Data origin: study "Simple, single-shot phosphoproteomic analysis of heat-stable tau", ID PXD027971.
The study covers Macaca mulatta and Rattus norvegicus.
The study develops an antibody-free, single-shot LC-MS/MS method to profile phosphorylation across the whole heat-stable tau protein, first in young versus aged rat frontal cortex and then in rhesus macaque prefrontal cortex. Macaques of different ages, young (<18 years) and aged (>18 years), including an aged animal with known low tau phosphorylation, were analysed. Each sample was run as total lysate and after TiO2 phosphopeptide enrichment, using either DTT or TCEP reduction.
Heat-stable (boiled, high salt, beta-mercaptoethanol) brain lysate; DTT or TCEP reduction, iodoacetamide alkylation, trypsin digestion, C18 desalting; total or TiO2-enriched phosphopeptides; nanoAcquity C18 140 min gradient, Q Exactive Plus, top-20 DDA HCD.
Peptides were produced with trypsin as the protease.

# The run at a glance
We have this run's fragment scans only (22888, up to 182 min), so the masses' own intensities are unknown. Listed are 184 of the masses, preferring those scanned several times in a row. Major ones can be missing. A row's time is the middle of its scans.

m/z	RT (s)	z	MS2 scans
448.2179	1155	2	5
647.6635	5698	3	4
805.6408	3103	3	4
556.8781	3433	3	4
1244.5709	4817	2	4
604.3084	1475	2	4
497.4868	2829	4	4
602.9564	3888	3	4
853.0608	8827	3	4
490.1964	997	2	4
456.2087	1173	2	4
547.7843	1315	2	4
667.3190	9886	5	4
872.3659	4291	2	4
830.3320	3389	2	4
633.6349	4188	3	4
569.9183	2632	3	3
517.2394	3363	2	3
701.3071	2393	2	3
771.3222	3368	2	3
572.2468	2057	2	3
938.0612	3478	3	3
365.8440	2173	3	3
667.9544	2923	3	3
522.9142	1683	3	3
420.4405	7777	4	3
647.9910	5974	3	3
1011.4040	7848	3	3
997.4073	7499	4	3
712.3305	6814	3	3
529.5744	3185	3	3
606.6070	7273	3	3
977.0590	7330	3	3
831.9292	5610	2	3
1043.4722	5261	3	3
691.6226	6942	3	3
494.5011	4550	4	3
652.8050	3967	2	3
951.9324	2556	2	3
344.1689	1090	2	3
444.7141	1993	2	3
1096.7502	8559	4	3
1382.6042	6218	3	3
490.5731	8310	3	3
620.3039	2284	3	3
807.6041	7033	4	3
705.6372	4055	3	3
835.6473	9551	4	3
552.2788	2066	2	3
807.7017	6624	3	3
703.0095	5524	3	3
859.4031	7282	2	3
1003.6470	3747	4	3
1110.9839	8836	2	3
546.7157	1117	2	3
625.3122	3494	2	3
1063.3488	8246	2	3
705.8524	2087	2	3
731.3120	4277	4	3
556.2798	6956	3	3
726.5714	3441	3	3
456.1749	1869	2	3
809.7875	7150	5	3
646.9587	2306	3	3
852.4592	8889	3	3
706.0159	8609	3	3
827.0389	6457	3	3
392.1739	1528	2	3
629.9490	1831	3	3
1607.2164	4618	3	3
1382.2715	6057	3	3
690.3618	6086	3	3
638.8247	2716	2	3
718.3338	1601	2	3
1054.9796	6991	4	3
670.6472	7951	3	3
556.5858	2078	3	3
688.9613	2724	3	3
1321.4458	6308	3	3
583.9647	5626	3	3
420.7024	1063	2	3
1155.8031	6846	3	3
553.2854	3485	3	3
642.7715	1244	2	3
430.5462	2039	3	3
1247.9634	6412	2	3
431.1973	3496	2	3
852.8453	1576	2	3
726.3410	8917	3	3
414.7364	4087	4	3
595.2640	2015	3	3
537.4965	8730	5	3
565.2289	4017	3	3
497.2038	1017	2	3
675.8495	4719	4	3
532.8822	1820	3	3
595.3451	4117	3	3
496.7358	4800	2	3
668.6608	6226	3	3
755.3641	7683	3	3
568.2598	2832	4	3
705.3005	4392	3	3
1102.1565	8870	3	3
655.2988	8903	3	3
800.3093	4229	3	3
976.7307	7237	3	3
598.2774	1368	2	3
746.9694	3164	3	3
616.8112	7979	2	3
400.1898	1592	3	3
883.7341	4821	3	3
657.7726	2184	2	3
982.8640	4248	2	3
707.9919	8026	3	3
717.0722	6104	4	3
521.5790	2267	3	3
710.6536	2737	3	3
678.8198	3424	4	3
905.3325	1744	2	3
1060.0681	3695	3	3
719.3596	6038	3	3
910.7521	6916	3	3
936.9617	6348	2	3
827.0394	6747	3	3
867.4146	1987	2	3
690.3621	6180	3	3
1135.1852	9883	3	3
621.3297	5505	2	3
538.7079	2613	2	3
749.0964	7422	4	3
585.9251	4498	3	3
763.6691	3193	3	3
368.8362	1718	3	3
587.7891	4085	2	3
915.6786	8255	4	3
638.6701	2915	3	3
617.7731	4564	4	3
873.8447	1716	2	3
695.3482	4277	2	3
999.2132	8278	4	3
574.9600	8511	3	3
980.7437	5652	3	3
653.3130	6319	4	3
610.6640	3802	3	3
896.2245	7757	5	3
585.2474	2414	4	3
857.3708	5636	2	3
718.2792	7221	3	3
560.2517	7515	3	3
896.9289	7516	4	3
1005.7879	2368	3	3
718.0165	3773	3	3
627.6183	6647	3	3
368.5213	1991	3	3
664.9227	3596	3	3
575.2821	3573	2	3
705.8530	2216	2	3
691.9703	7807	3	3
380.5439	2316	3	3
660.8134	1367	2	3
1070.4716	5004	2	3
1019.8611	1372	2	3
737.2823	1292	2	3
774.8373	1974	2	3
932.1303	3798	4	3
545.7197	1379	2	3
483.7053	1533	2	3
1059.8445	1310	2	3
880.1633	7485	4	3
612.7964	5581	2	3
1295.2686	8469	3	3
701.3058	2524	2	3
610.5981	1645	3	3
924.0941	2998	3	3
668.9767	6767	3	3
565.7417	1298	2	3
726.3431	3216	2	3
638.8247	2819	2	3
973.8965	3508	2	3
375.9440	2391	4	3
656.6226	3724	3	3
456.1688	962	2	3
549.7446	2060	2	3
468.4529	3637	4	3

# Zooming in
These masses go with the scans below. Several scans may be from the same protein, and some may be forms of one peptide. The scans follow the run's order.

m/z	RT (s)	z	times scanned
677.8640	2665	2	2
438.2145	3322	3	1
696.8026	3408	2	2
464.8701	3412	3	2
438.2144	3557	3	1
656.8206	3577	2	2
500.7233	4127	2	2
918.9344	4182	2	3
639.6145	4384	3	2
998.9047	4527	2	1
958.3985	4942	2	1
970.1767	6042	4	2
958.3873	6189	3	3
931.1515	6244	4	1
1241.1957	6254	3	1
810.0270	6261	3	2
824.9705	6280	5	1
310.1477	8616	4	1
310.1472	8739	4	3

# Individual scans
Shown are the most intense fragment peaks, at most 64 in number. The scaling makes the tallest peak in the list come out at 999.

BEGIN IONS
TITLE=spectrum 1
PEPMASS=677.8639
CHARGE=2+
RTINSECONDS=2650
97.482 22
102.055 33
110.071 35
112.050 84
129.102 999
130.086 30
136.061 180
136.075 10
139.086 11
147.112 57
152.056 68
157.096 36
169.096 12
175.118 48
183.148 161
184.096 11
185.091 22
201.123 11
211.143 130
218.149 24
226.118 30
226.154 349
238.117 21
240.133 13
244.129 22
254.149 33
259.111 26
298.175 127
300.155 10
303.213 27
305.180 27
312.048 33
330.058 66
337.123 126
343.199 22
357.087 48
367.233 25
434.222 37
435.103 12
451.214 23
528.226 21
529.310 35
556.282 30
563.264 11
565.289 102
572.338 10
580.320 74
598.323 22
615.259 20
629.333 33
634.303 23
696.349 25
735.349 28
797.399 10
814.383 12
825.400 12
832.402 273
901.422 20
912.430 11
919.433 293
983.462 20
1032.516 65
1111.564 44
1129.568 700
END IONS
Peak labels:
* 147.11 = y1
* 218.15 = y2
* 305.18 = y3
* 434.22 = y4
* 563.26 = y5
* 634.30 = y6
* 735.35 = y7
* 832.40 = y8
* 919.43 = y9
* 1032.52 = y10
* 1129.57 = y11
* 565.29 = y11²⁺
* 629.33 = y12²⁺
* 226.15 = b2
* 129.10 = y1-H2O
* 130.09 = y1-NH3
* 201.12 = y2-NH3
* 814.38 = y8-H2O
* 901.42 = y9-H2O
* 451.21 = y9-H2O²⁺
* 1111.56 = y11-H2O
* 556.28 = y11-H2O²⁺
* 157.10 = internal SP-CO
* 183.15 = internal PL-CO
* 185.09 = internal SP
* 211.14 = internal PL
* 298.18 = internal PLS
* 528.23 = internal PTAEE
* 615.26 = internal PTAEES
* 102.06 = imm E
Peptide candidates:
  PKPLSPTAEESAK: 0.99
Source protein: Bassoon presynaptic cytomatrix protein (BSN, F7G7A7, Macaca mulatta)

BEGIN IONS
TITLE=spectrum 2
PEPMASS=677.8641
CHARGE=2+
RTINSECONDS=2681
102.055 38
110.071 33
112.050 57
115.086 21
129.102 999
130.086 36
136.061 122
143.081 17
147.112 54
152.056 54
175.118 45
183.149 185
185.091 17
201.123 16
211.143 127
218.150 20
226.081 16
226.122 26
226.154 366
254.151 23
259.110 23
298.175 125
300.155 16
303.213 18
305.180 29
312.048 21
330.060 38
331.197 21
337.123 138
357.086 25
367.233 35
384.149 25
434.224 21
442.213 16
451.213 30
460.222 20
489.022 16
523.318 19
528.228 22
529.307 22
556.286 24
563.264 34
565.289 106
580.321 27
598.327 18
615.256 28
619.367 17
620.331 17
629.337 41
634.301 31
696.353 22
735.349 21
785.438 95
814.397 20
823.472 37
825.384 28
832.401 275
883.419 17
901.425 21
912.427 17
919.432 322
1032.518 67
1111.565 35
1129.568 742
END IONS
The same precursor as scan 1. Shared peaks include scan 1's y6, y7, y8, y9, y10, y11, y11²⁺ and y12²⁺.
Peak labels:
* 147.11 = y1
* 218.15 = y2
* 305.18 = y3
* 434.22 = y4
* 563.26 = y5
* 634.30 = y6
* 735.35 = y7
* 832.40 = y8
* 919.43 = y9
* 460.22 = y9²⁺
* 1032.52 = y10
* 1129.57 = y11
* 565.29 = y11²⁺
* 629.34 = y12²⁺
* 226.15 = b2
* 523.32 = b5
* 129.10 = y1-H2O
* 130.09 = y1-NH3
* 201.12 = y2-NH3
* 814.40 = y8-H2O
* 901.43 = y9-H2O
* 451.21 = y9-H2O²⁺
* 1111.57 = y11-H2O
* 556.29 = y11-H2O²⁺
* 620.33 = y12-H2O²⁺
* 183.15 = internal PL-CO
* 185.09 = internal SP
* 211.14 = internal PL
* 298.18 = internal PLS
* 528.23 = internal PTAEE
* 615.26 = internal PTAEES
* 102.06 = imm E
Peptide candidates:
  PKPLSPTAEESAK: 0.99
Source protein: Bassoon presynaptic cytomatrix protein (BSN, F7G7A7, Macaca mulatta)

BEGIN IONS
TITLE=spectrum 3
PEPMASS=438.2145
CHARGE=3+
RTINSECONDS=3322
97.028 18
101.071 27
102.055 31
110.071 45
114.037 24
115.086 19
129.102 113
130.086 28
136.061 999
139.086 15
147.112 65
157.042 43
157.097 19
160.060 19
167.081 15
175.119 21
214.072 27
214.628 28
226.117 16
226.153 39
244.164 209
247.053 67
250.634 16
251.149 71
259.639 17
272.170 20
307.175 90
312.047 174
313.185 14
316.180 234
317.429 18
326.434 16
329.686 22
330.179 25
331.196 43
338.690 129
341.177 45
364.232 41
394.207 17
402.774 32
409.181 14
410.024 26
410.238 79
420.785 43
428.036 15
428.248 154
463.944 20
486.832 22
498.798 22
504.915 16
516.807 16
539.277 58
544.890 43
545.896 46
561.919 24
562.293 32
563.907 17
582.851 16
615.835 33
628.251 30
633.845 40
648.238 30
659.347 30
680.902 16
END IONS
Peak labels:
* 147.11 = y1
* 244.16 = y2
* 331.20 = y3
* 428.25 = y4
* 214.63 = y4²⁺
* 251.15 = b2
* 364.23 = b3
* 129.10 = y1-H2O
* 130.09 = y1-NH3
* 226.15 = y2-H2O
* 313.19 = y3-H2O
* 157.10 = y3-H2O²⁺
* 410.24 = y4-H2O
* 539.28 = y5-NH3
* 562.29 = b5-H3PO4
* 659.35 = b6-H3PO4
* 330.18 = b6-H3PO4²⁺
* 394.21 = b7-H3PO4²⁺
* 101.07 = imm Q
* 102.06 = imm E
* 110.07 = imm H
Peptide candidates:
  LHLES(ph)PQPSPK: 0.99
Source protein: Cdc42 effector protein 2 (Cdc42ep2, Q5PQP4, Rattus norvegicus)

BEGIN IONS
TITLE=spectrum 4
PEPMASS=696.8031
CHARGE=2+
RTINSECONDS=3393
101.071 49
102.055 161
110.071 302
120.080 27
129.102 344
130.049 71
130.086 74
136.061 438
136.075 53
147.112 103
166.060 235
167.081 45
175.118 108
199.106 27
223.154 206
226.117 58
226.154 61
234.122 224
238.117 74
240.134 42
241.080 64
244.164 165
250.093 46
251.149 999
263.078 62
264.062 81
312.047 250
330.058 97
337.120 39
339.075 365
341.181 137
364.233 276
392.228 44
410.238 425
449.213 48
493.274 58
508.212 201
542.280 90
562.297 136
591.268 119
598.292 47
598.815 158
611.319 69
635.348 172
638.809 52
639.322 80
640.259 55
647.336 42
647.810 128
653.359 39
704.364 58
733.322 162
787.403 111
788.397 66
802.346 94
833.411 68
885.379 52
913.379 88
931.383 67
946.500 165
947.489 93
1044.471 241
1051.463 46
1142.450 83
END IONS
Against scan 3, the neutral mass is about 79.97 Da heavier. Shared peaks include scan 3's b2, b3, y1 and y2. Shifted by that mass: scan 3's y4 to 508.21.
Peak labels:
* 147.11 = y1
* 244.16 = y2
* 508.21 = y4
* 733.32 = y6
* 1142.45 = y9
* 640.26 = y10²⁺
* 251.15 = b2
* 364.23 = b3
* 493.27 = b4
* 885.38 = b7
* 129.10 = y1-H2O
* 130.09 = y1-NH3
* 226.15 = y2-H2O
* 410.24 = y4-H3PO4
* 635.35 = y6-H3PO4
* 802.35 = y7-H3PO4
* 931.38 = y8-H3PO4
* 1044.47 = y9-H3PO4
* 591.27 = y10-H3PO4²⁺
* 562.30 = b5-H3PO4
* 787.40 = b7-H3PO4
* 1051.46 = b9-H3PO4
* 223.15 = a2
* 647.81 = prec-H3PO4²⁺
* 226.12 = internal PQ
* 101.07 = imm Q
* 102.06 = imm E
* 110.07 = imm H
Peptide candidates:
  LHLES(ph)PQPS(ph)PK: 0.99
Source protein: Cdc42 effector protein 2 (Cdc42ep2, Q5PQP4, Rattus norvegicus)

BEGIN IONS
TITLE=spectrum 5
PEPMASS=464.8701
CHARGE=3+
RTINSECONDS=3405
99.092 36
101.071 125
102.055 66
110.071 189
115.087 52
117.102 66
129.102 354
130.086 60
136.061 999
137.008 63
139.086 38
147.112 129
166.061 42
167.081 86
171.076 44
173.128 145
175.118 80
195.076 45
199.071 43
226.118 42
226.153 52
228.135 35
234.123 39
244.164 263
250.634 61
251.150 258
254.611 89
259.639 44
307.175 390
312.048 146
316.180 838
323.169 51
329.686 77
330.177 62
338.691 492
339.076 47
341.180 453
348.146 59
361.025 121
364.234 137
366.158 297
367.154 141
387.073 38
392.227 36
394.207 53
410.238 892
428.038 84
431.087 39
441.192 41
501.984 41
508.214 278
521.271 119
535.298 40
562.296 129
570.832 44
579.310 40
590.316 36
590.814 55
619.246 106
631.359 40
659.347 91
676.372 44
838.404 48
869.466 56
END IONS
Same neutral mass as scan 4, at another charge and at about the same time. Recurring here: that scan's b2, b3, y1, y2 and y4.
Peak labels:
* 147.11 = y1
* 244.16 = y2
* 508.21 = y4
* 254.61 = y4²⁺
* 251.15 = b2
* 364.23 = b3
* 129.10 = y1-H2O
* 130.09 = y1-NH3
* 226.15 = y2-H2O
* 410.24 = y4-H3PO4
* 619.25 = y5-NH3
* 562.30 = b5-H3PO4
* 659.35 = b6-H3PO4
* 330.18 = b6-H3PO4²⁺
* 394.21 = b7-H3PO4²⁺
* 323.17 = internal PQP
* 101.07 = imm Q
* 102.06 = imm E
* 110.07 = imm H
Peptide candidates:
  LHLES(ph)PQPS(ph)PK: 0.99
Source protein: Cdc42 effector protein 2 (Cdc42ep2, Q5PQP4, Rattus norvegicus)

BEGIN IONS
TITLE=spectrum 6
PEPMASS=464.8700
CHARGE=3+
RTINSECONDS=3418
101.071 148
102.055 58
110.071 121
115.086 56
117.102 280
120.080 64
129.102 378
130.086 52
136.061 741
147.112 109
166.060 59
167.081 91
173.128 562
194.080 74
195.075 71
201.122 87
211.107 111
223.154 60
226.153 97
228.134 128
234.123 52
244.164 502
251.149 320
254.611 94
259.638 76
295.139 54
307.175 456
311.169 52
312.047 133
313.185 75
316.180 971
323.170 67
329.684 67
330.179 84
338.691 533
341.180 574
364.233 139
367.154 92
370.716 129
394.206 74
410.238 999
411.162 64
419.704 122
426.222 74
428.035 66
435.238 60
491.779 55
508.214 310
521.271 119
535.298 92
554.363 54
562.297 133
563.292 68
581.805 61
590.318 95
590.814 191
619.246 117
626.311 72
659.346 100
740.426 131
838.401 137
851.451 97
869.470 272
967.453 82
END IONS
The same precursor as scan 5 and at about the same time. The peaks in common include that scan's b2, b3, y1, y2, y4 and y4²⁺.
Peak labels:
* 147.11 = y1
* 244.16 = y2
* 411.16 = y3
* 508.21 = y4
* 254.61 = y4²⁺
* 251.15 = b2
* 364.23 = b3
* 129.10 = y1-H2O
* 130.09 = y1-NH3
* 226.15 = y2-H2O
* 313.19 = y3-H3PO4
* 410.24 = y4-H3PO4
* 619.25 = y5-NH3
* 562.30 = b5-H3PO4
* 659.35 = b6-H3PO4
* 330.18 = b6-H3PO4²⁺
* 394.21 = b7-H3PO4²⁺
* 223.15 = a2
* 323.17 = internal PQP
* 101.07 = imm Q
* 102.06 = imm E
* 110.07 = imm H
Peptide candidates:
  LHLES(ph)PQPS(ph)PK: 0.99
Source protein: Cdc42 effector protein 2 (Cdc42ep2, Q5PQP4, Rattus norvegicus)

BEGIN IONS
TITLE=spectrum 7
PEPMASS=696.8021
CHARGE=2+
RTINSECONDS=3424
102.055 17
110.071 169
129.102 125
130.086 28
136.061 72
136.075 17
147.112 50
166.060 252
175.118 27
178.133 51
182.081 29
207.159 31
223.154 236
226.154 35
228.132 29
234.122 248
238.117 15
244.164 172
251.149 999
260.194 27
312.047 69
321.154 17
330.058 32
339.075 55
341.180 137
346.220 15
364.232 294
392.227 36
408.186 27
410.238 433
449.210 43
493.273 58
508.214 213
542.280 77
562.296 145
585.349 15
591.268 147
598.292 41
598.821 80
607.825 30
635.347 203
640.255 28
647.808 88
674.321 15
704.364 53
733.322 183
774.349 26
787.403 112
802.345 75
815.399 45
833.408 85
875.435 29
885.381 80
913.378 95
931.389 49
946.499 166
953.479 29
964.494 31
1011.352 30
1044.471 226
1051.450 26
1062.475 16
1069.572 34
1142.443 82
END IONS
Same neutral mass as scan 5, in a different charge state and at about the same time. The peaks in common include that scan's b2, b3, y1, y2 and y4.
Peak labels:
* 147.11 = y1
* 244.16 = y2
* 508.21 = y4
* 733.32 = y6
* 1142.44 = y9
* 640.26 = y10²⁺
* 251.15 = b2
* 364.23 = b3
* 493.27 = b4
* 885.38 = b7
* 129.10 = y1-H2O
* 130.09 = y1-NH3
* 226.15 = y2-H2O
* 410.24 = y4-H3PO4
* 635.35 = y6-H3PO4
* 802.35 = y7-H3PO4
* 931.39 = y8-H3PO4
* 1011.35 = y8-H2O
* 1044.47 = y9-H3PO4
* 591.27 = y10-H3PO4²⁺
* 346.22 = b3-H2O
* 562.30 = b5-H3PO4
* 787.40 = b7-H3PO4
* 1051.45 = b9-H3PO4
* 223.15 = a2
* 647.81 = prec-H3PO4²⁺
* 102.06 = imm E
* 110.07 = imm H
Peptide candidates:
  LHLES(ph)PQPS(ph)PK: 0.99
Source protein: Cdc42 effector protein 2 (Cdc42ep2, Q5PQP4, Rattus norvegicus)

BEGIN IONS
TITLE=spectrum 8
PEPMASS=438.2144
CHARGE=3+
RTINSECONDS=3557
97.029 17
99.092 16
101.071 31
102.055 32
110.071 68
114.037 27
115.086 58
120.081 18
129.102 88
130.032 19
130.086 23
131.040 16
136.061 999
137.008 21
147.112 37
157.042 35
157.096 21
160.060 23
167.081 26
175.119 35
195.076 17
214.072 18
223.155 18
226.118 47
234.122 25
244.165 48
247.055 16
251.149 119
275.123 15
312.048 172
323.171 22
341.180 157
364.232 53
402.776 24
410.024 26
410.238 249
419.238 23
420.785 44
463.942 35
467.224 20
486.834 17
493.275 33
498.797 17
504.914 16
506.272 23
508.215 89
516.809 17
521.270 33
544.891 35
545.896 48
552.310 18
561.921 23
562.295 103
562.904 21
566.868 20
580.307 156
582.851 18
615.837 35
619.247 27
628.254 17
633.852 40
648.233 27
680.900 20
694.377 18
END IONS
The same precursor as scan 3, but 4 min later. A modification may sit on another residue here, which would move the fragments between the two sites. The peaks in common include that scan's b2, b3, y1 and y2.
Peak labels:
* 147.11 = y1
* 244.17 = y2
* 508.22 = y4
* 251.15 = b2
* 364.23 = b3
* 493.28 = b4
* 580.31 = b5
* 129.10 = y1-H2O
* 130.09 = y1-NH3
* 157.10 = y3-H3PO4²⁺
* 410.24 = y4-H3PO4
* 619.25 = y5-NH3
* 562.30 = b5-H2O
* 223.16 = a2
* 552.31 = a5
* 323.17 = internal PQP
* 467.22 = internal HLES
* 101.07 = imm Q
* 102.06 = imm E
* 110.07 = imm H
Peptide candidates:
  LHLESPQPS(ph)PK: 0.99
Source protein: Cdc42 effector protein 2 (Cdc42ep2, Q5PQP4, Rattus norvegicus)

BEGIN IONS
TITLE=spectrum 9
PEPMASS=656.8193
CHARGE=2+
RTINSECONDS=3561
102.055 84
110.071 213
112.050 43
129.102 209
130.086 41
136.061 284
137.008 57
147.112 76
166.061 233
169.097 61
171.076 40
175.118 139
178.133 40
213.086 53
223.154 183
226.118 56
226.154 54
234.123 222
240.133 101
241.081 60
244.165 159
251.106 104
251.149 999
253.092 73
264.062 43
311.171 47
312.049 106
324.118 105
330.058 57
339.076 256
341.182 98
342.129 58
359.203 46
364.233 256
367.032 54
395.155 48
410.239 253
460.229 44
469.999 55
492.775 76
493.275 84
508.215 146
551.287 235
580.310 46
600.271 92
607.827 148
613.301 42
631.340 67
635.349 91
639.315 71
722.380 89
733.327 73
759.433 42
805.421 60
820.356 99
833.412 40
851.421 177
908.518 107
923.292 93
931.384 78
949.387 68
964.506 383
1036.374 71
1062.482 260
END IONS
The same neutral mass as scan 3, in a different charge state, but 4 min later. A modification may sit on another residue here, which would move the fragments between the two sites. Shared peaks include that scan's b2, b3, y1 and y2.
Peak labels:
* 147.11 = y1
* 244.17 = y2
* 508.22 = y4
* 733.33 = y6
* 820.36 = y7
* 1062.48 = y9
* 600.27 = y10²⁺
* 251.15 = b2
* 364.23 = b3
* 493.28 = b4
* 580.31 = b5
* 805.42 = b7
* 129.10 = y1-H2O
* 130.09 = y1-NH3
* 226.15 = y2-H2O
* 410.24 = y4-H3PO4
* 635.35 = y6-H3PO4
* 722.38 = y7-H3PO4
* 851.42 = y8-H3PO4
* 931.38 = y8-H2O
* 964.51 = y9-H3PO4
* 551.29 = y10-H3PO4²⁺
* 223.15 = a2
* 607.83 = prec-H3PO4²⁺
* 226.12 = internal PQ
* 102.06 = imm E
* 110.07 = imm H
Peptide candidates:
  LHLESPQPS(ph)PK: 0.99
Source protein: Cdc42 effector protein 2 (Cdc42ep2, Q5PQP4, Rattus norvegicus)

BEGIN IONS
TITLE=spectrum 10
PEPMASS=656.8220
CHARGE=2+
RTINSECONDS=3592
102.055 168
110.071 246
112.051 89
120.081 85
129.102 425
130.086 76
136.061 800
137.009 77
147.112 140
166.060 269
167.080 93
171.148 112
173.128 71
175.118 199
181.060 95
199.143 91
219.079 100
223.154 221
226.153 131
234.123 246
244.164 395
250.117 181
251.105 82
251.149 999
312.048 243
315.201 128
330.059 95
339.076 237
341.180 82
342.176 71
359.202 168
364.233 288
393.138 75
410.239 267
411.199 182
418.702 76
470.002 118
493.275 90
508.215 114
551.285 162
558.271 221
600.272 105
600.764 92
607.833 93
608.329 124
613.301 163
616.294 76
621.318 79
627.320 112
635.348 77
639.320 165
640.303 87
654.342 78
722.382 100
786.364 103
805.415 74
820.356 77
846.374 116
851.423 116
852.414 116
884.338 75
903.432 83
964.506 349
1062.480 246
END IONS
Same precursor as scan 9. Shared peaks include scan 9's b4, b7, y1, y2, y4, y7, y9 and y10²⁺.
Peak labels:
* 147.11 = y1
* 244.16 = y2
* 508.22 = y4
* 820.36 = y7
* 1062.48 = y9
* 600.27 = y10²⁺
* 251.15 = b2
* 364.23 = b3
* 493.28 = b4
* 805.42 = b7
* 129.10 = y1-H2O
* 130.09 = y1-NH3
* 226.15 = y2-H2O
* 410.24 = y4-H3PO4
* 635.35 = y6-H3PO4
* 722.38 = y7-H3PO4
* 851.42 = y8-H3PO4
* 964.51 = y9-H3PO4
* 551.29 = y10-H3PO4²⁺
* 223.15 = a2
* 607.83 = prec-H3PO4²⁺
* 102.06 = imm E
* 110.07 = imm H
Peptide candidates:
  LHLESPQPS(ph)PK: 0.99
Source protein: Cdc42 effector protein 2 (Cdc42ep2, Q5PQP4, Rattus norvegicus)

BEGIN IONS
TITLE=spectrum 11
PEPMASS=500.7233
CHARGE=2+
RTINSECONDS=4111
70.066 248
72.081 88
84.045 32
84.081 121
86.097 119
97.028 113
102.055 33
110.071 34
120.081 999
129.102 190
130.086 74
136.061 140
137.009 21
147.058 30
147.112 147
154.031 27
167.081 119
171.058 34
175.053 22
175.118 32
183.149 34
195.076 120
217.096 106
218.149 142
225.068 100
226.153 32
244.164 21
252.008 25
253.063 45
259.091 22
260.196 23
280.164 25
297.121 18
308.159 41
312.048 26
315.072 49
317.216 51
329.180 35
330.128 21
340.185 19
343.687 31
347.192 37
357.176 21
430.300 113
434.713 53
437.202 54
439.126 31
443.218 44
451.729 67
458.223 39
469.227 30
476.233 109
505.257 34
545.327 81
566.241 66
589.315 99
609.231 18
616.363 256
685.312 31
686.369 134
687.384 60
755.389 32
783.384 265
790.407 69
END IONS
Peak labels:
* 147.11 = y1
* 218.15 = y2
* 347.19 = y3
* 476.23 = y4
* 589.32 = y5
* 686.37 = y6
* 343.69 = y6²⁺
* 315.07 = b2
* 129.10 = y1-H2O
* 130.09 = y1-NH3
* 329.18 = y3-H2O
* 458.22 = y4-H2O
* 755.39 = y7-H3PO4
* 217.10 = b2-H3PO4
* 685.31 = b6-H3PO4
* 451.73 = prec-H3PO4²⁺
* 259.09 = internal EE
* 330.13 = internal EEA
* 340.19 = internal PIE
* 469.23 = internal PIEE
* 70.07 = imm P
* 84.05 = imm E-H2O
* 84.08 = imm K-NH3
* 86.10 = imm L/I
* 102.06 = imm E
* 120.08 = imm F
Peptide candidates:
  FS(ph)PIEEAK: 0.99
Source protein: Bassoon presynaptic cytomatrix protein (BSN, F7G7A7, Macaca mulatta)

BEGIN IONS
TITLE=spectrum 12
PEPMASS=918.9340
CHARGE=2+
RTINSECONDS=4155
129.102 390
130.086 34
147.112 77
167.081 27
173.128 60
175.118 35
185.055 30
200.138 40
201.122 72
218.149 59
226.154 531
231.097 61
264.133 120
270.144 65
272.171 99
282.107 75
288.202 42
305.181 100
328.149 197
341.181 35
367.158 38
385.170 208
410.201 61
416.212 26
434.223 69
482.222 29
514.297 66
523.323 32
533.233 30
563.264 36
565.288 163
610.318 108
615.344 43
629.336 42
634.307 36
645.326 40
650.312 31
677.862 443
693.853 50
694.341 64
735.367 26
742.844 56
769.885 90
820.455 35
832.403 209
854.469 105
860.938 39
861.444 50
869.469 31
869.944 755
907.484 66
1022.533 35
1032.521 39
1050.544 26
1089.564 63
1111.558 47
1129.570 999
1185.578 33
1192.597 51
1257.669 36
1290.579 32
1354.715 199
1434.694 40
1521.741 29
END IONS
Compared with scan 2, this peptide measures about 482.14 Da heavier. Recurring here: that scan's y4, y5, y6, y8, y10, y11, y11²⁺ and y12²⁺.
Peak labels:
* 147.11 = y1
* 218.15 = y2
* 305.18 = y3
* 434.22 = y4
* 563.26 = y5
* 634.31 = y6
* 832.40 = y8
* 1032.52 = y10
* 1129.57 = y11
* 565.29 = y11²⁺
* 1257.67 = y12
* 629.34 = y12²⁺
* 1354.72 = y13
* 677.86 = y13²⁺
* 201.12 = b2
* 129.10 = y1-H2O
* 130.09 = y1-NH3
* 200.14 = y2-H2O
* 416.21 = y4-H2O
* 1111.56 = y11-H2O
* 769.89 = y15-H3PO4²⁺
* 270.14 = b3-H3PO4
* 385.17 = b4-H3PO4
* 482.22 = b5-H3PO4
* 610.32 = b6-H3PO4
* 820.46 = b8-H3PO4
* 907.48 = b9-H3PO4
* 1434.69 = b14-H3PO4
* 1521.74 = b15-H3PO4
* 173.13 = a2
* 869.94 = prec-H3PO4²⁺
* 226.15 = internal PK
* 341.18 = internal DPK
* 523.32 = internal PKPLS
Peptide candidates:
  SLS(ph)DPKPLSPTAEESAK: 0.98
Source protein: Bassoon presynaptic cytomatrix protein (BSN, F7G7A7, Macaca mulatta)

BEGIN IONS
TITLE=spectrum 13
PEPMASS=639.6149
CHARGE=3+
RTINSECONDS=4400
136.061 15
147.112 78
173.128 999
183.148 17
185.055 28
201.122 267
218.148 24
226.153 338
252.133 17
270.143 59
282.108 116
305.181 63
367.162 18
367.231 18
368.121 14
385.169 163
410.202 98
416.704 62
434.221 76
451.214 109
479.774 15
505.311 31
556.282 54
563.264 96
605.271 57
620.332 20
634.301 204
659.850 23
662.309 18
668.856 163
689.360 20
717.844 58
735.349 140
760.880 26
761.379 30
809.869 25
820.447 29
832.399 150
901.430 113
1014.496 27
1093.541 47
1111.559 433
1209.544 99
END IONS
Against scan 12, the neutral mass is about 79.97 Da heavier. The peaks in common include scan 12's b2, y1, y2, y3, y4, y5, y6 and y8. Shifted by that mass, divided by the ion's charge: that scan's y11 to 1209.54, y11²⁺ to 605.27, y13²⁺ to 717.84.
Peak labels:
* 147.11 = y1
* 218.15 = y2
* 305.18 = y3
* 434.22 = y4
* 563.26 = y5
* 634.30 = y6
* 735.35 = y7
* 832.40 = y8
* 416.70 = y8²⁺
* 1209.54 = y11
* 605.27 = y11²⁺
* 717.84 = y13²⁺
* 201.12 = b2
* 368.12 = b3
* 901.43 = y9-H3PO4
* 1014.50 = y10-H3PO4
* 1111.56 = y11-H3PO4
* 556.28 = y11-H3PO4²⁺
* 620.33 = y12-H3PO4²⁺
* 668.86 = y13-H3PO4²⁺
* 809.87 = y15-H3PO4²⁺
* 270.14 = b3-H3PO4
* 385.17 = b4-H3PO4
* 820.45 = b8-H3PO4
* 173.13 = a2
* 226.15 = internal PK
Peptide candidates:
  SLS(ph)DPKPLS(ph)PTAEESAK: 0.98
Source protein: Bassoon presynaptic cytomatrix protein (BSN, F7G7A7, Macaca mulatta)

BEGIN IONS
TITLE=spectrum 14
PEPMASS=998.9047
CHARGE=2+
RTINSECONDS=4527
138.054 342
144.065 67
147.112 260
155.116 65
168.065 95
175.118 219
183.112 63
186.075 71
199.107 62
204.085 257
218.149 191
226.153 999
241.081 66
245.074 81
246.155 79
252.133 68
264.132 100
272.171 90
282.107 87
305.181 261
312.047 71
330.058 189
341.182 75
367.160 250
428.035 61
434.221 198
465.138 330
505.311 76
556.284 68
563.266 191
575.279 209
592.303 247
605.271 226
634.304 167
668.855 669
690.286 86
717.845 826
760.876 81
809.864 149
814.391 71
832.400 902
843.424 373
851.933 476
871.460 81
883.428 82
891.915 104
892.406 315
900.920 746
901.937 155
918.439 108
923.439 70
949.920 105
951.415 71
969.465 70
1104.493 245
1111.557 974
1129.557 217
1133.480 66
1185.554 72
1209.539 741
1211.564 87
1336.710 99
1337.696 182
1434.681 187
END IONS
Against scan 13, this peptide measures about 79.97 Da heavier. Recurring here: that scan's y3, y4, y5, y6, y8, y11, y11²⁺ and y13²⁺.
Peak labels:
* 147.11 = y1
* 218.15 = y2
* 305.18 = y3
* 434.22 = y4
* 563.27 = y5
* 634.30 = y6
* 832.40 = y8
* 1209.54 = y11
* 605.27 = y11²⁺
* 1434.68 = y13
* 717.85 = y13²⁺
* 814.39 = y8-H2O
* 1111.56 = y11-H3PO4
* 556.28 = y11-H3PO4²⁺
* 1336.71 = y13-H3PO4
* 668.86 = y13-H3PO4²⁺
* 809.86 = y15-H3PO4²⁺
* 183.11 = b2-H3PO4
* 465.14 = b4-H3PO4
* 690.29 = b6-H3PO4
* 199.11 = internal PT
* 226.15 = internal PK
* 341.18 = internal DPK
Peptide candidates:
  S(ph)LS(ph)DPKPLS(ph)PTAEESAK: 0.95
Source protein: Bassoon presynaptic cytomatrix protein (BSN, F7G7A7, Macaca mulatta)

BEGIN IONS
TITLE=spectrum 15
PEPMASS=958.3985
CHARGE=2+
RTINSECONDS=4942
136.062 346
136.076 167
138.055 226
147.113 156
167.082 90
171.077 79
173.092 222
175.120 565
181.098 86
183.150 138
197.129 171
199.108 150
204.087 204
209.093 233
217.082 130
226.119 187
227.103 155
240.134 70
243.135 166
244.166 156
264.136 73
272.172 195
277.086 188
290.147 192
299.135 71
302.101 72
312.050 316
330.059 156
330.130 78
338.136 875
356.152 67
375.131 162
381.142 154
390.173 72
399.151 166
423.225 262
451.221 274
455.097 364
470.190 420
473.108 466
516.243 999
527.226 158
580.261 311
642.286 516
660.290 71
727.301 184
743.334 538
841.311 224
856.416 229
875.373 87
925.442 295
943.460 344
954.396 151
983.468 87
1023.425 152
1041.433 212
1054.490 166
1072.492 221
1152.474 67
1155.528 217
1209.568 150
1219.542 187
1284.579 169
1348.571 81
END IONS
Peak labels:
* 175.12 = y1
* 290.15 = y2
* 516.24 = y4
* 841.31 = y7
* 954.40 = y8
* 1041.43 = y9
* 227.10 = b2
* 642.29 = y6-H3PO4
* 743.33 = y7-H3PO4
* 856.42 = y8-H3PO4
* 943.46 = y9-H3PO4
* 1023.43 = y9-H2O
* 1072.49 = y10-H3PO4
* 1219.54 = y11-H3PO4
* 1348.57 = y12-H3PO4
* 209.09 = b2-H2O
* 338.14 = b3-H2O
* 451.22 = b4-H2O
* 580.26 = b5-H2O
* 727.30 = b6-H2O
* 199.11 = a2
* 217.08 = internal ES
* 243.14 = internal EL
* 277.09 = internal EM(ox)
* 390.17 = internal LEM(ox)
Peptide candidates:
  EPELEM(ox)ESLTGS(ph)PEDR at M+1: 0.98
Source protein: Bassoon presynaptic cytomatrix protein (BSN, F7G7A7, Macaca mulatta)

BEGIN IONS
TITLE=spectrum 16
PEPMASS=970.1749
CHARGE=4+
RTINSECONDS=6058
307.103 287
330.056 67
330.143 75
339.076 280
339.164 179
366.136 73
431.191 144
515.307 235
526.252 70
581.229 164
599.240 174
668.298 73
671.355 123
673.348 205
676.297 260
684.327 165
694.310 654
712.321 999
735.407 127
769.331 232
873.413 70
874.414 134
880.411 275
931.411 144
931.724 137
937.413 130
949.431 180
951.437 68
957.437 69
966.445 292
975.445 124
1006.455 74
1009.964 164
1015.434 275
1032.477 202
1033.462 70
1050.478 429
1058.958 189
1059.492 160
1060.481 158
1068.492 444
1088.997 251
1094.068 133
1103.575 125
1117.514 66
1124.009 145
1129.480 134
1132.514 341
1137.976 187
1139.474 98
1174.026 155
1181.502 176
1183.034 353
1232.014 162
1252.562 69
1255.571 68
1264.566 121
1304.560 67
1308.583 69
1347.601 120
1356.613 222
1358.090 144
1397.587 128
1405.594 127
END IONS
Peak labels:
* 515.31 = y4
* 769.33 = y6
* 1015.43 = y18²⁺
* 1058.96 = y19²⁺
* 1137.98 = y21²⁺
* 1181.50 = y22²⁺
* 1232.01 = y23²⁺
* 1405.59 = y26²⁺
* 937.41 = y26³⁺
* 599.24 = b6
* 712.32 = b7
* 880.41 = b9
* 1068.49 = b11
* 1252.56 = b13
* 1124.01 = b23²⁺
* 671.36 = y6-H3PO4
* 873.41 = y8-H3PO4
* 966.45 = y18-H3PO4²⁺
* 1009.96 = y19-H3PO4²⁺
* 1060.48 = y20-H3PO4²⁺
* 1089.00 = y21-H3PO4²⁺
* 1129.48 = y21-NH3²⁺
* 1132.51 = y22-H3PO4²⁺
* 1183.03 = y23-H3PO4²⁺
* 1264.57 = y24-H3PO4²⁺
* 1304.56 = y24-H2O²⁺
* 1356.61 = y26-H3PO4²⁺
* 581.23 = b6-H2O
* 694.31 = b7-H2O
* 949.43 = b10-H2O
* 1050.48 = b11-H2O
* 684.33 = a7
Peptide candidates:
  GEHSSTLPASTPSYTSGTSPTSLSSLEEDSDSS(ph)PSRR: 0.60
  GEHSSTLPASTPSYTSGTSPTSLSSLEEDSDS(ph)SPSRR: 0.15
Source protein: Bassoon presynaptic cytomatrix protein (BSN, F7G7A7, Macaca mulatta), if the peptide is right

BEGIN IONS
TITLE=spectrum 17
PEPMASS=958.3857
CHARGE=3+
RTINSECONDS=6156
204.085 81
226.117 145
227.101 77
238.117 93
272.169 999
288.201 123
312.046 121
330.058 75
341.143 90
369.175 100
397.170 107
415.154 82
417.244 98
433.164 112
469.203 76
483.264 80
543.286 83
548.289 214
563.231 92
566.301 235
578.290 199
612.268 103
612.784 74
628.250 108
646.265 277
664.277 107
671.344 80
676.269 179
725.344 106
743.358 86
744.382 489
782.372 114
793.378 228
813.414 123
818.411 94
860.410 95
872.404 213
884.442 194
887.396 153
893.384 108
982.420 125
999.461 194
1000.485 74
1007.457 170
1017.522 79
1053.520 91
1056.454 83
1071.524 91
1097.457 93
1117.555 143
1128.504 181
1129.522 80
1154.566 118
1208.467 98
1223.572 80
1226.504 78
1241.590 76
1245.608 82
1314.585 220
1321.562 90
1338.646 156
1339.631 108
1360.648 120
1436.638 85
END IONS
Peak labels:
* 288.20 = y2
* 417.24 = y3
* 744.38 = y6
* 982.42 = y8
* 1097.46 = y9
* 1226.50 = y10
* 1436.64 = y12
* 1056.45 = y18²⁺
* 813.41 = y7-H3PO4
* 893.38 = y7-H2O
* 884.44 = y8-H3PO4
* 999.46 = y9-H3PO4
* 1128.50 = y10-H3PO4
* 1208.47 = y10-H2O
* 1241.59 = y11-H3PO4
* 1321.56 = y11-H2O
* 1338.65 = y12-H3PO4
* 1007.46 = y18-H3PO4²⁺
* 483.26 = b4-H3PO4
* 563.23 = b4-H2O
* 664.28 = b5-H3PO4
* 676.27 = internal PPSNLS(ph)
Peptide candidates:
  ERS(ph)KT(ph)PPSNLS(ph)PIEDAS(ph)PTEELR: 0.85
  ERS(ph)KT(ph)PPS(ph)NLSPIEDAS(ph)PTEELR: 0.05
Source protein: Bassoon presynaptic cytomatrix protein (BSN, F7G7A7, Macaca mulatta)

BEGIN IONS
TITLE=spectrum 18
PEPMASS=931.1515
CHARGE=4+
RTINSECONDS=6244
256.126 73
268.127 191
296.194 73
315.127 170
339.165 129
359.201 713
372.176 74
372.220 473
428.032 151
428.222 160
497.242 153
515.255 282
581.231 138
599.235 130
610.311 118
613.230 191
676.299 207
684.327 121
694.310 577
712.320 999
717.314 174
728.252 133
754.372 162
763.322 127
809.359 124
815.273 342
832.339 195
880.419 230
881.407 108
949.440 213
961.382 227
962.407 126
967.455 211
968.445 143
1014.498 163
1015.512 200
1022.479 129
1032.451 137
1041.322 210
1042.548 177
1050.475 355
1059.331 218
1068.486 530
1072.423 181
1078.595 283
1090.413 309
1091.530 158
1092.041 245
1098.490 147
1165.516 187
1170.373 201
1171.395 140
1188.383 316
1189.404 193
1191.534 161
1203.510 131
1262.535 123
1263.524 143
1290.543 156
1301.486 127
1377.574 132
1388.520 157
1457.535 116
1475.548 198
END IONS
Peak labels:
* 359.20 = y3
* 613.23 = y5
* 728.25 = y6
* 815.27 = y7
* 1188.38 = y10
* 1301.49 = y11
* 1388.52 = y12
* 1475.55 = y13
* 599.24 = b6
* 712.32 = b7
* 809.36 = b8
* 880.42 = b9
* 967.46 = b10
* 1068.49 = b11
* 881.41 = b18²⁺
* 428.22 = y4-H3PO4
* 515.26 = y5-H3PO4
* 717.31 = y7-H3PO4
* 832.34 = y8-H3PO4
* 961.38 = y9-H3PO4
* 1090.41 = y10-H3PO4
* 1170.37 = y10-H2O
* 1171.40 = y10-NH3
* 1203.51 = y11-H3PO4
* 1290.54 = y12-H3PO4
* 1377.57 = y13-H3PO4
* 1457.54 = y13-H2O
* 581.23 = b6-H2O
* 694.31 = b7-H2O
* 949.44 = b10-H2O
* 1050.48 = b11-H2O
* 684.33 = a7
* 256.13 = internal PAS
* 372.18 = internal LEE
Peptide candidates:
  GEHSSTLPASTPSYTSGTSPTSLSSLEEDSDSS(ph)PSR: 0.85
Source protein: Bassoon presynaptic cytomatrix protein (BSN, F7G7A7, Macaca mulatta)

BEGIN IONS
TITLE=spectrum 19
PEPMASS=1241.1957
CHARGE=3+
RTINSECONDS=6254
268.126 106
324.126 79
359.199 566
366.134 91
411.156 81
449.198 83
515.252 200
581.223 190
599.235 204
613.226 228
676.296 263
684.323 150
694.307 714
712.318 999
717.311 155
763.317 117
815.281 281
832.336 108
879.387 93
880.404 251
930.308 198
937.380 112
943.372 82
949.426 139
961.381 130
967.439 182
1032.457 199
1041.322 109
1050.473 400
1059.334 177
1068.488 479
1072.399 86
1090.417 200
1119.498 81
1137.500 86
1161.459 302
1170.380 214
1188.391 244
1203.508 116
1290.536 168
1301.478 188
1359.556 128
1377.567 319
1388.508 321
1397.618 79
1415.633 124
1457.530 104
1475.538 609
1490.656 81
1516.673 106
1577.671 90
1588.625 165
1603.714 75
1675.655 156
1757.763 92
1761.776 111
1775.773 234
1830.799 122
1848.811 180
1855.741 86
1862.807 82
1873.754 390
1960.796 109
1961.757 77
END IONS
The same neutral mass as scan 18, in a different charge state and at about the same time. Recurring here: that scan's b11, y3, y5, y7, y10, y11, y12 and y13.
Peak labels:
* 359.20 = y3
* 613.23 = y5
* 815.28 = y7
* 930.31 = y8
* 1188.39 = y10
* 1301.48 = y11
* 1388.51 = y12
* 1475.54 = y13
* 1588.63 = y14
* 1675.66 = y15
* 1873.75 = y17
* 937.38 = y17²⁺
* 1960.80 = y18
* 324.13 = b3
* 411.16 = b4
* 599.24 = b6
* 712.32 = b7
* 880.40 = b9
* 967.44 = b10
* 1068.49 = b11
* 1415.63 = b14
* 1516.67 = b15
* 1603.71 = b16
* 1761.78 = b18
* 1848.81 = b19
* 515.25 = y5-H3PO4
* 717.31 = y7-H3PO4
* 832.34 = y8-H3PO4
* 961.38 = y9-H3PO4
* 1090.42 = y10-H3PO4
* 1170.38 = y10-H2O
* 1203.51 = y11-H3PO4
* 1290.54 = y12-H3PO4
* 1377.57 = y13-H3PO4
* 1457.53 = y13-H2O
* 1490.66 = y14-H3PO4
* 1577.67 = y15-H3PO4
* 1775.77 = y17-H3PO4
* 1855.74 = y17-H2O
* 1862.81 = y18-H3PO4
* 581.22 = b6-H2O
* 694.31 = b7-H2O
* 949.43 = b10-H2O
* 1050.47 = b11-H2O
* 1397.62 = b14-H2O
* 1830.80 = b19-H2O
* 684.32 = a7
* 449.20 = internal TPSY
Peptide candidates:
  GEHSSTLPASTPSYTSGTSPTSLSSLEEDSDSS(ph)PSR: 0.80
  GEHSSTLPASTPSYTSGTSPTSLSSLEEDSDS(ph)SPSR: 0.20
Source protein: Bassoon presynaptic cytomatrix protein (BSN, F7G7A7, Macaca mulatta)

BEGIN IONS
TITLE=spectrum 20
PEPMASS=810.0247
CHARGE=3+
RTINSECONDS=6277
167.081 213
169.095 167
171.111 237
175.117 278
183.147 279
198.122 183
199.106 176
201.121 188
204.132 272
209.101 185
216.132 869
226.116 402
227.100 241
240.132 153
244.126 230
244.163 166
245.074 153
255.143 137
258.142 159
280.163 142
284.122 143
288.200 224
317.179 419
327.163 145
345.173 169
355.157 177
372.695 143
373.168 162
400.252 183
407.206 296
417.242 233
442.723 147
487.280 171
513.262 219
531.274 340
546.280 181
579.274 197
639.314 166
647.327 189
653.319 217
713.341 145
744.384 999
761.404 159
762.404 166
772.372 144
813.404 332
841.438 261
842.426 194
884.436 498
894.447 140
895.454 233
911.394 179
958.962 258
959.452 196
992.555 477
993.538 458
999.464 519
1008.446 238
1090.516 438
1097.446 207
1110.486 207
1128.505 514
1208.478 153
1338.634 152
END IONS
Compared with scan 17, this peptide measures about 445.08 Da lighter. The peaks in common include scan 17's y2, y3, y6 and y9.
Peak labels:
* 175.12 = y1
* 288.20 = y2
* 417.24 = y3
* 546.28 = y4
* 647.33 = y5
* 744.38 = y6
* 372.70 = y6²⁺
* 911.39 = y7
* 1097.45 = y9
* 216.13 = b2
* 317.18 = b3
* 813.40 = y7-H3PO4
* 407.21 = y7-H3PO4²⁺
* 884.44 = y8-H3PO4
* 442.72 = y8-H3PO4²⁺
* 999.46 = y9-H3PO4
* 1128.51 = y10-H3PO4
* 1208.48 = y10-H2O
* 1338.63 = y12-H3PO4
* 198.12 = b2-H2O
* 199.11 = b2-NH3
* 894.45 = b9-H3PO4
* 245.07 = internal ED
Peptide candidates:
  SKTPPSNLS(ph)PIEDAS(ph)PTEELR: 0.55
  SKTPPS(ph)NLSPIEDAS(ph)PTEELR: 0.40
Source protein: Bassoon presynaptic cytomatrix protein (BSN, F7G7A7, Macaca mulatta)

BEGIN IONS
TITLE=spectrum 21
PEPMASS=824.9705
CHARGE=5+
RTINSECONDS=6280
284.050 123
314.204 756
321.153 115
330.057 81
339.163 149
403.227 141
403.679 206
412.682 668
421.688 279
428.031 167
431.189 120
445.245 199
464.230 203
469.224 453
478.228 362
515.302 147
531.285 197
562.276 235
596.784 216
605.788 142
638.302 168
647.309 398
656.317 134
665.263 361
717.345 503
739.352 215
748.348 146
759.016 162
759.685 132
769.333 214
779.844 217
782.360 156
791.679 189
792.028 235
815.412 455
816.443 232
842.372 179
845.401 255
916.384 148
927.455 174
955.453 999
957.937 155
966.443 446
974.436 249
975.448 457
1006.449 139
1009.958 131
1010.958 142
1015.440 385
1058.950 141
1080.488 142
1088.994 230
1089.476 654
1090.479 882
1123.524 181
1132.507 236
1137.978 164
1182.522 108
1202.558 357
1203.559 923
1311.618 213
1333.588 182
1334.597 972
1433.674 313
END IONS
Peak labels:
* 515.30 = y4
* 1006.45 = y9
* 916.38 = y16²⁺
* 1015.44 = y18²⁺
* 1058.95 = y19²⁺
* 1137.98 = y21²⁺
* 842.37 = b8
* 421.69 = b8²⁺
* 955.45 = b9
* 478.23 = b9²⁺
* 1123.52 = b11
* 562.28 = b11²⁺
* 605.79 = b12²⁺
* 1311.62 = b13
* 656.32 = b13²⁺
* 748.35 = b15²⁺
* 966.44 = y18-H3PO4²⁺
* 1009.96 = y19-H3PO4²⁺
* 1088.99 = y21-H3PO4²⁺
* 1132.51 = y22-H3PO4²⁺
* 412.68 = b8-H2O²⁺
* 469.22 = b9-H2O²⁺
* 596.78 = b12-H2O²⁺
* 647.31 = b13-H2O²⁺
* 739.35 = b15-H2O²⁺
* 927.46 = a9
Peptide candidates:
  SRGEHSSTLPASTPSYTSGTSPTSLS(ph)SLEEDSDSSPSRR: 0.25
  SRGEHSSTLPASTPSYTSGTSPTSLSSLEEDSDSS(ph)PSRR: 0.20
  SRGEHSSTLPASTPSYTSGTSPTSLSS(ph)LEEDSDSSPSRR: 0.15
  SRGEHSSTLPASTPSYTSGTSPTS(ph)LSSLEEDSDSSPSRR: 0.15
Source protein: Bassoon presynaptic cytomatrix protein (BSN, F7G7A7, Macaca mulatta), if the peptide is right
Probable second peptide in the scan: TLVMLDEQGEQLDR (2+, m/z 823.91): b3 314.20, y3 403.23, b4 445.25, y4 531.29, y6 717.35, y7 845.40, y9 1089.48, y10 1202.56, y11 1333.59

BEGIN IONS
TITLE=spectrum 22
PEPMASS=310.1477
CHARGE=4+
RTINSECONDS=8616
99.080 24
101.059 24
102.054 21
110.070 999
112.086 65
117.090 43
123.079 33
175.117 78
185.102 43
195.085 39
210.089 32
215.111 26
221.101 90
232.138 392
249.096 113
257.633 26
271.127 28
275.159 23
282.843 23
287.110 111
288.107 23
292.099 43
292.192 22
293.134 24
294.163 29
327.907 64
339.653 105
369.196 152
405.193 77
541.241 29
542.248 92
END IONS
Peak labels:
* 175.12 = y1
* 232.14 = y2
* 369.20 = y3
* 185.10 = y3²⁺
* 541.24 = y5
* 271.13 = y5²⁺
* 339.65 = y6²⁺
* 215.11 = y2-NH3
* 249.10 = b2-H2O
* 405.19 = b3-H2O
* 542.25 = b4-H2O
* 102.05 = a1
* 195.09 = internal HG
* 294.16 = internal HR
* 110.07 = imm H
* 112.09 = imm R-NH3
Peptide candidates:
  EHRHHGDHGR: 0.99
Source protein: Bassoon presynaptic cytomatrix protein (BSN, F7G7A7, Macaca mulatta)

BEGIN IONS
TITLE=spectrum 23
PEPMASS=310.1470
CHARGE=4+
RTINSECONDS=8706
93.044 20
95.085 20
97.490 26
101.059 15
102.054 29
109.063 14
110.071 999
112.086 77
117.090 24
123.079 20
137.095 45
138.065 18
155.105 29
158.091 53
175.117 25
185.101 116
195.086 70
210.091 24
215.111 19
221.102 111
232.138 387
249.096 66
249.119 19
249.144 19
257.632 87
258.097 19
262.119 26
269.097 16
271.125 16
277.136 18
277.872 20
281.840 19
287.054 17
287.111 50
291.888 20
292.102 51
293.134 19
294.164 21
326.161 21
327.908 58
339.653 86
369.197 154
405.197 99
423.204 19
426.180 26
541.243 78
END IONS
Same precursor as scan 22. The peaks in common include scan 22's y1, y2, y3, y3²⁺, y5, y5²⁺ and y6²⁺.
Peak labels:
* 175.12 = y1
* 232.14 = y2
* 369.20 = y3
* 185.10 = y3²⁺
* 541.24 = y5
* 271.13 = y5²⁺
* 339.65 = y6²⁺
* 423.20 = b3
* 158.09 = y1-NH3
* 215.11 = y2-NH3
* 262.12 = y5-H2O²⁺
* 249.10 = b2-H2O
* 405.20 = b3-H2O
* 426.18 = b7-H2O²⁺
* 102.05 = a1
* 195.09 = internal HG
* 294.16 = internal HR
* 110.07 = imm H
* 112.09 = imm R-NH3
Peptide candidates:
  EHRHHGDHGR: 0.99
Source protein: Bassoon presynaptic cytomatrix protein (BSN, F7G7A7, Macaca mulatta)

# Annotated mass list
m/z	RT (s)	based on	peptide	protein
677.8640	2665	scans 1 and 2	PKPLSPTAEESAK	BSN
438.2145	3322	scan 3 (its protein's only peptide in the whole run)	LHLES(ph)PQPSPK	Cdc42ep2 (rests on one peptide)
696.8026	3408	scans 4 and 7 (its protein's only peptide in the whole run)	LHLES(ph)PQPS(ph)PK	Cdc42ep2 (rests on one peptide)
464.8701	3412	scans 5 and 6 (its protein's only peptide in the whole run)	LHLES(ph)PQPS(ph)PK	Cdc42ep2 (rests on one peptide)
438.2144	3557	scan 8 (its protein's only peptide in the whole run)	LHLESPQPS(ph)PK	Cdc42ep2 (rests on one peptide)
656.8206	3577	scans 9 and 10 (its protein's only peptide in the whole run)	LHLESPQPS(ph)PK	Cdc42ep2 (rests on one peptide)
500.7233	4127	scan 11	FS(ph)PIEEAK	BSN
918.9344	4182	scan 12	SLS(ph)DPKPLSPTAEESAK	BSN
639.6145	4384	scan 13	SLS(ph)DPKPLS(ph)PTAEESAK	BSN
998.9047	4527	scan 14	S(ph)LS(ph)DPKPLS(ph)PTAEESAK	BSN
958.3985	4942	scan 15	EPELEM(ox)ESLTGS(ph)PEDR at M+1	BSN
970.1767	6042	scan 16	GEHSSTLPASTPSYTSGTSPTSLSSLEEDSDSS(ph)PSRR (uncertain)	BSN, if the peptide is right
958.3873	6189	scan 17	ERS(ph)KT(ph)PPSNLS(ph)PIEDAS(ph)PTEELR (site uncertain)	BSN
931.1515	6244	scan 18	GEHSSTLPASTPSYTSGTSPTSLSSLEEDSDSS(ph)PSR	BSN
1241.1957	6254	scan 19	GEHSSTLPASTPSYTSGTSPTSLSSLEEDSDSS(ph)PSR (site uncertain)	BSN
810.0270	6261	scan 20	SKTPPSNLS(ph)PIEDAS(ph)PTEELR (site uncertain)	BSN
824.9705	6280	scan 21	SRGEHSSTLPASTPSYTSGTSPTSLS(ph)SLEEDSDSSPSRR (only a guess)	BSN, if the peptide is right
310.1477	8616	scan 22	EHRHHGDHGR	BSN
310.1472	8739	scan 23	EHRHHGDHGR	BSN

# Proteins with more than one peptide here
- Scans 1, 2, 11, 12, 13, 14, 15, 17, 18, 19, 20, 22 and 23: 8 peptides of Bassoon presynaptic cytomatrix protein (BSN, F7G7A7, Macaca mulatta). These scans cover residues 739-754, 757-792, 868-890, 2631-2647, 3154-3161 and 3427-3436 of its 3722 residues. Scans 16 and 21 may belong here too.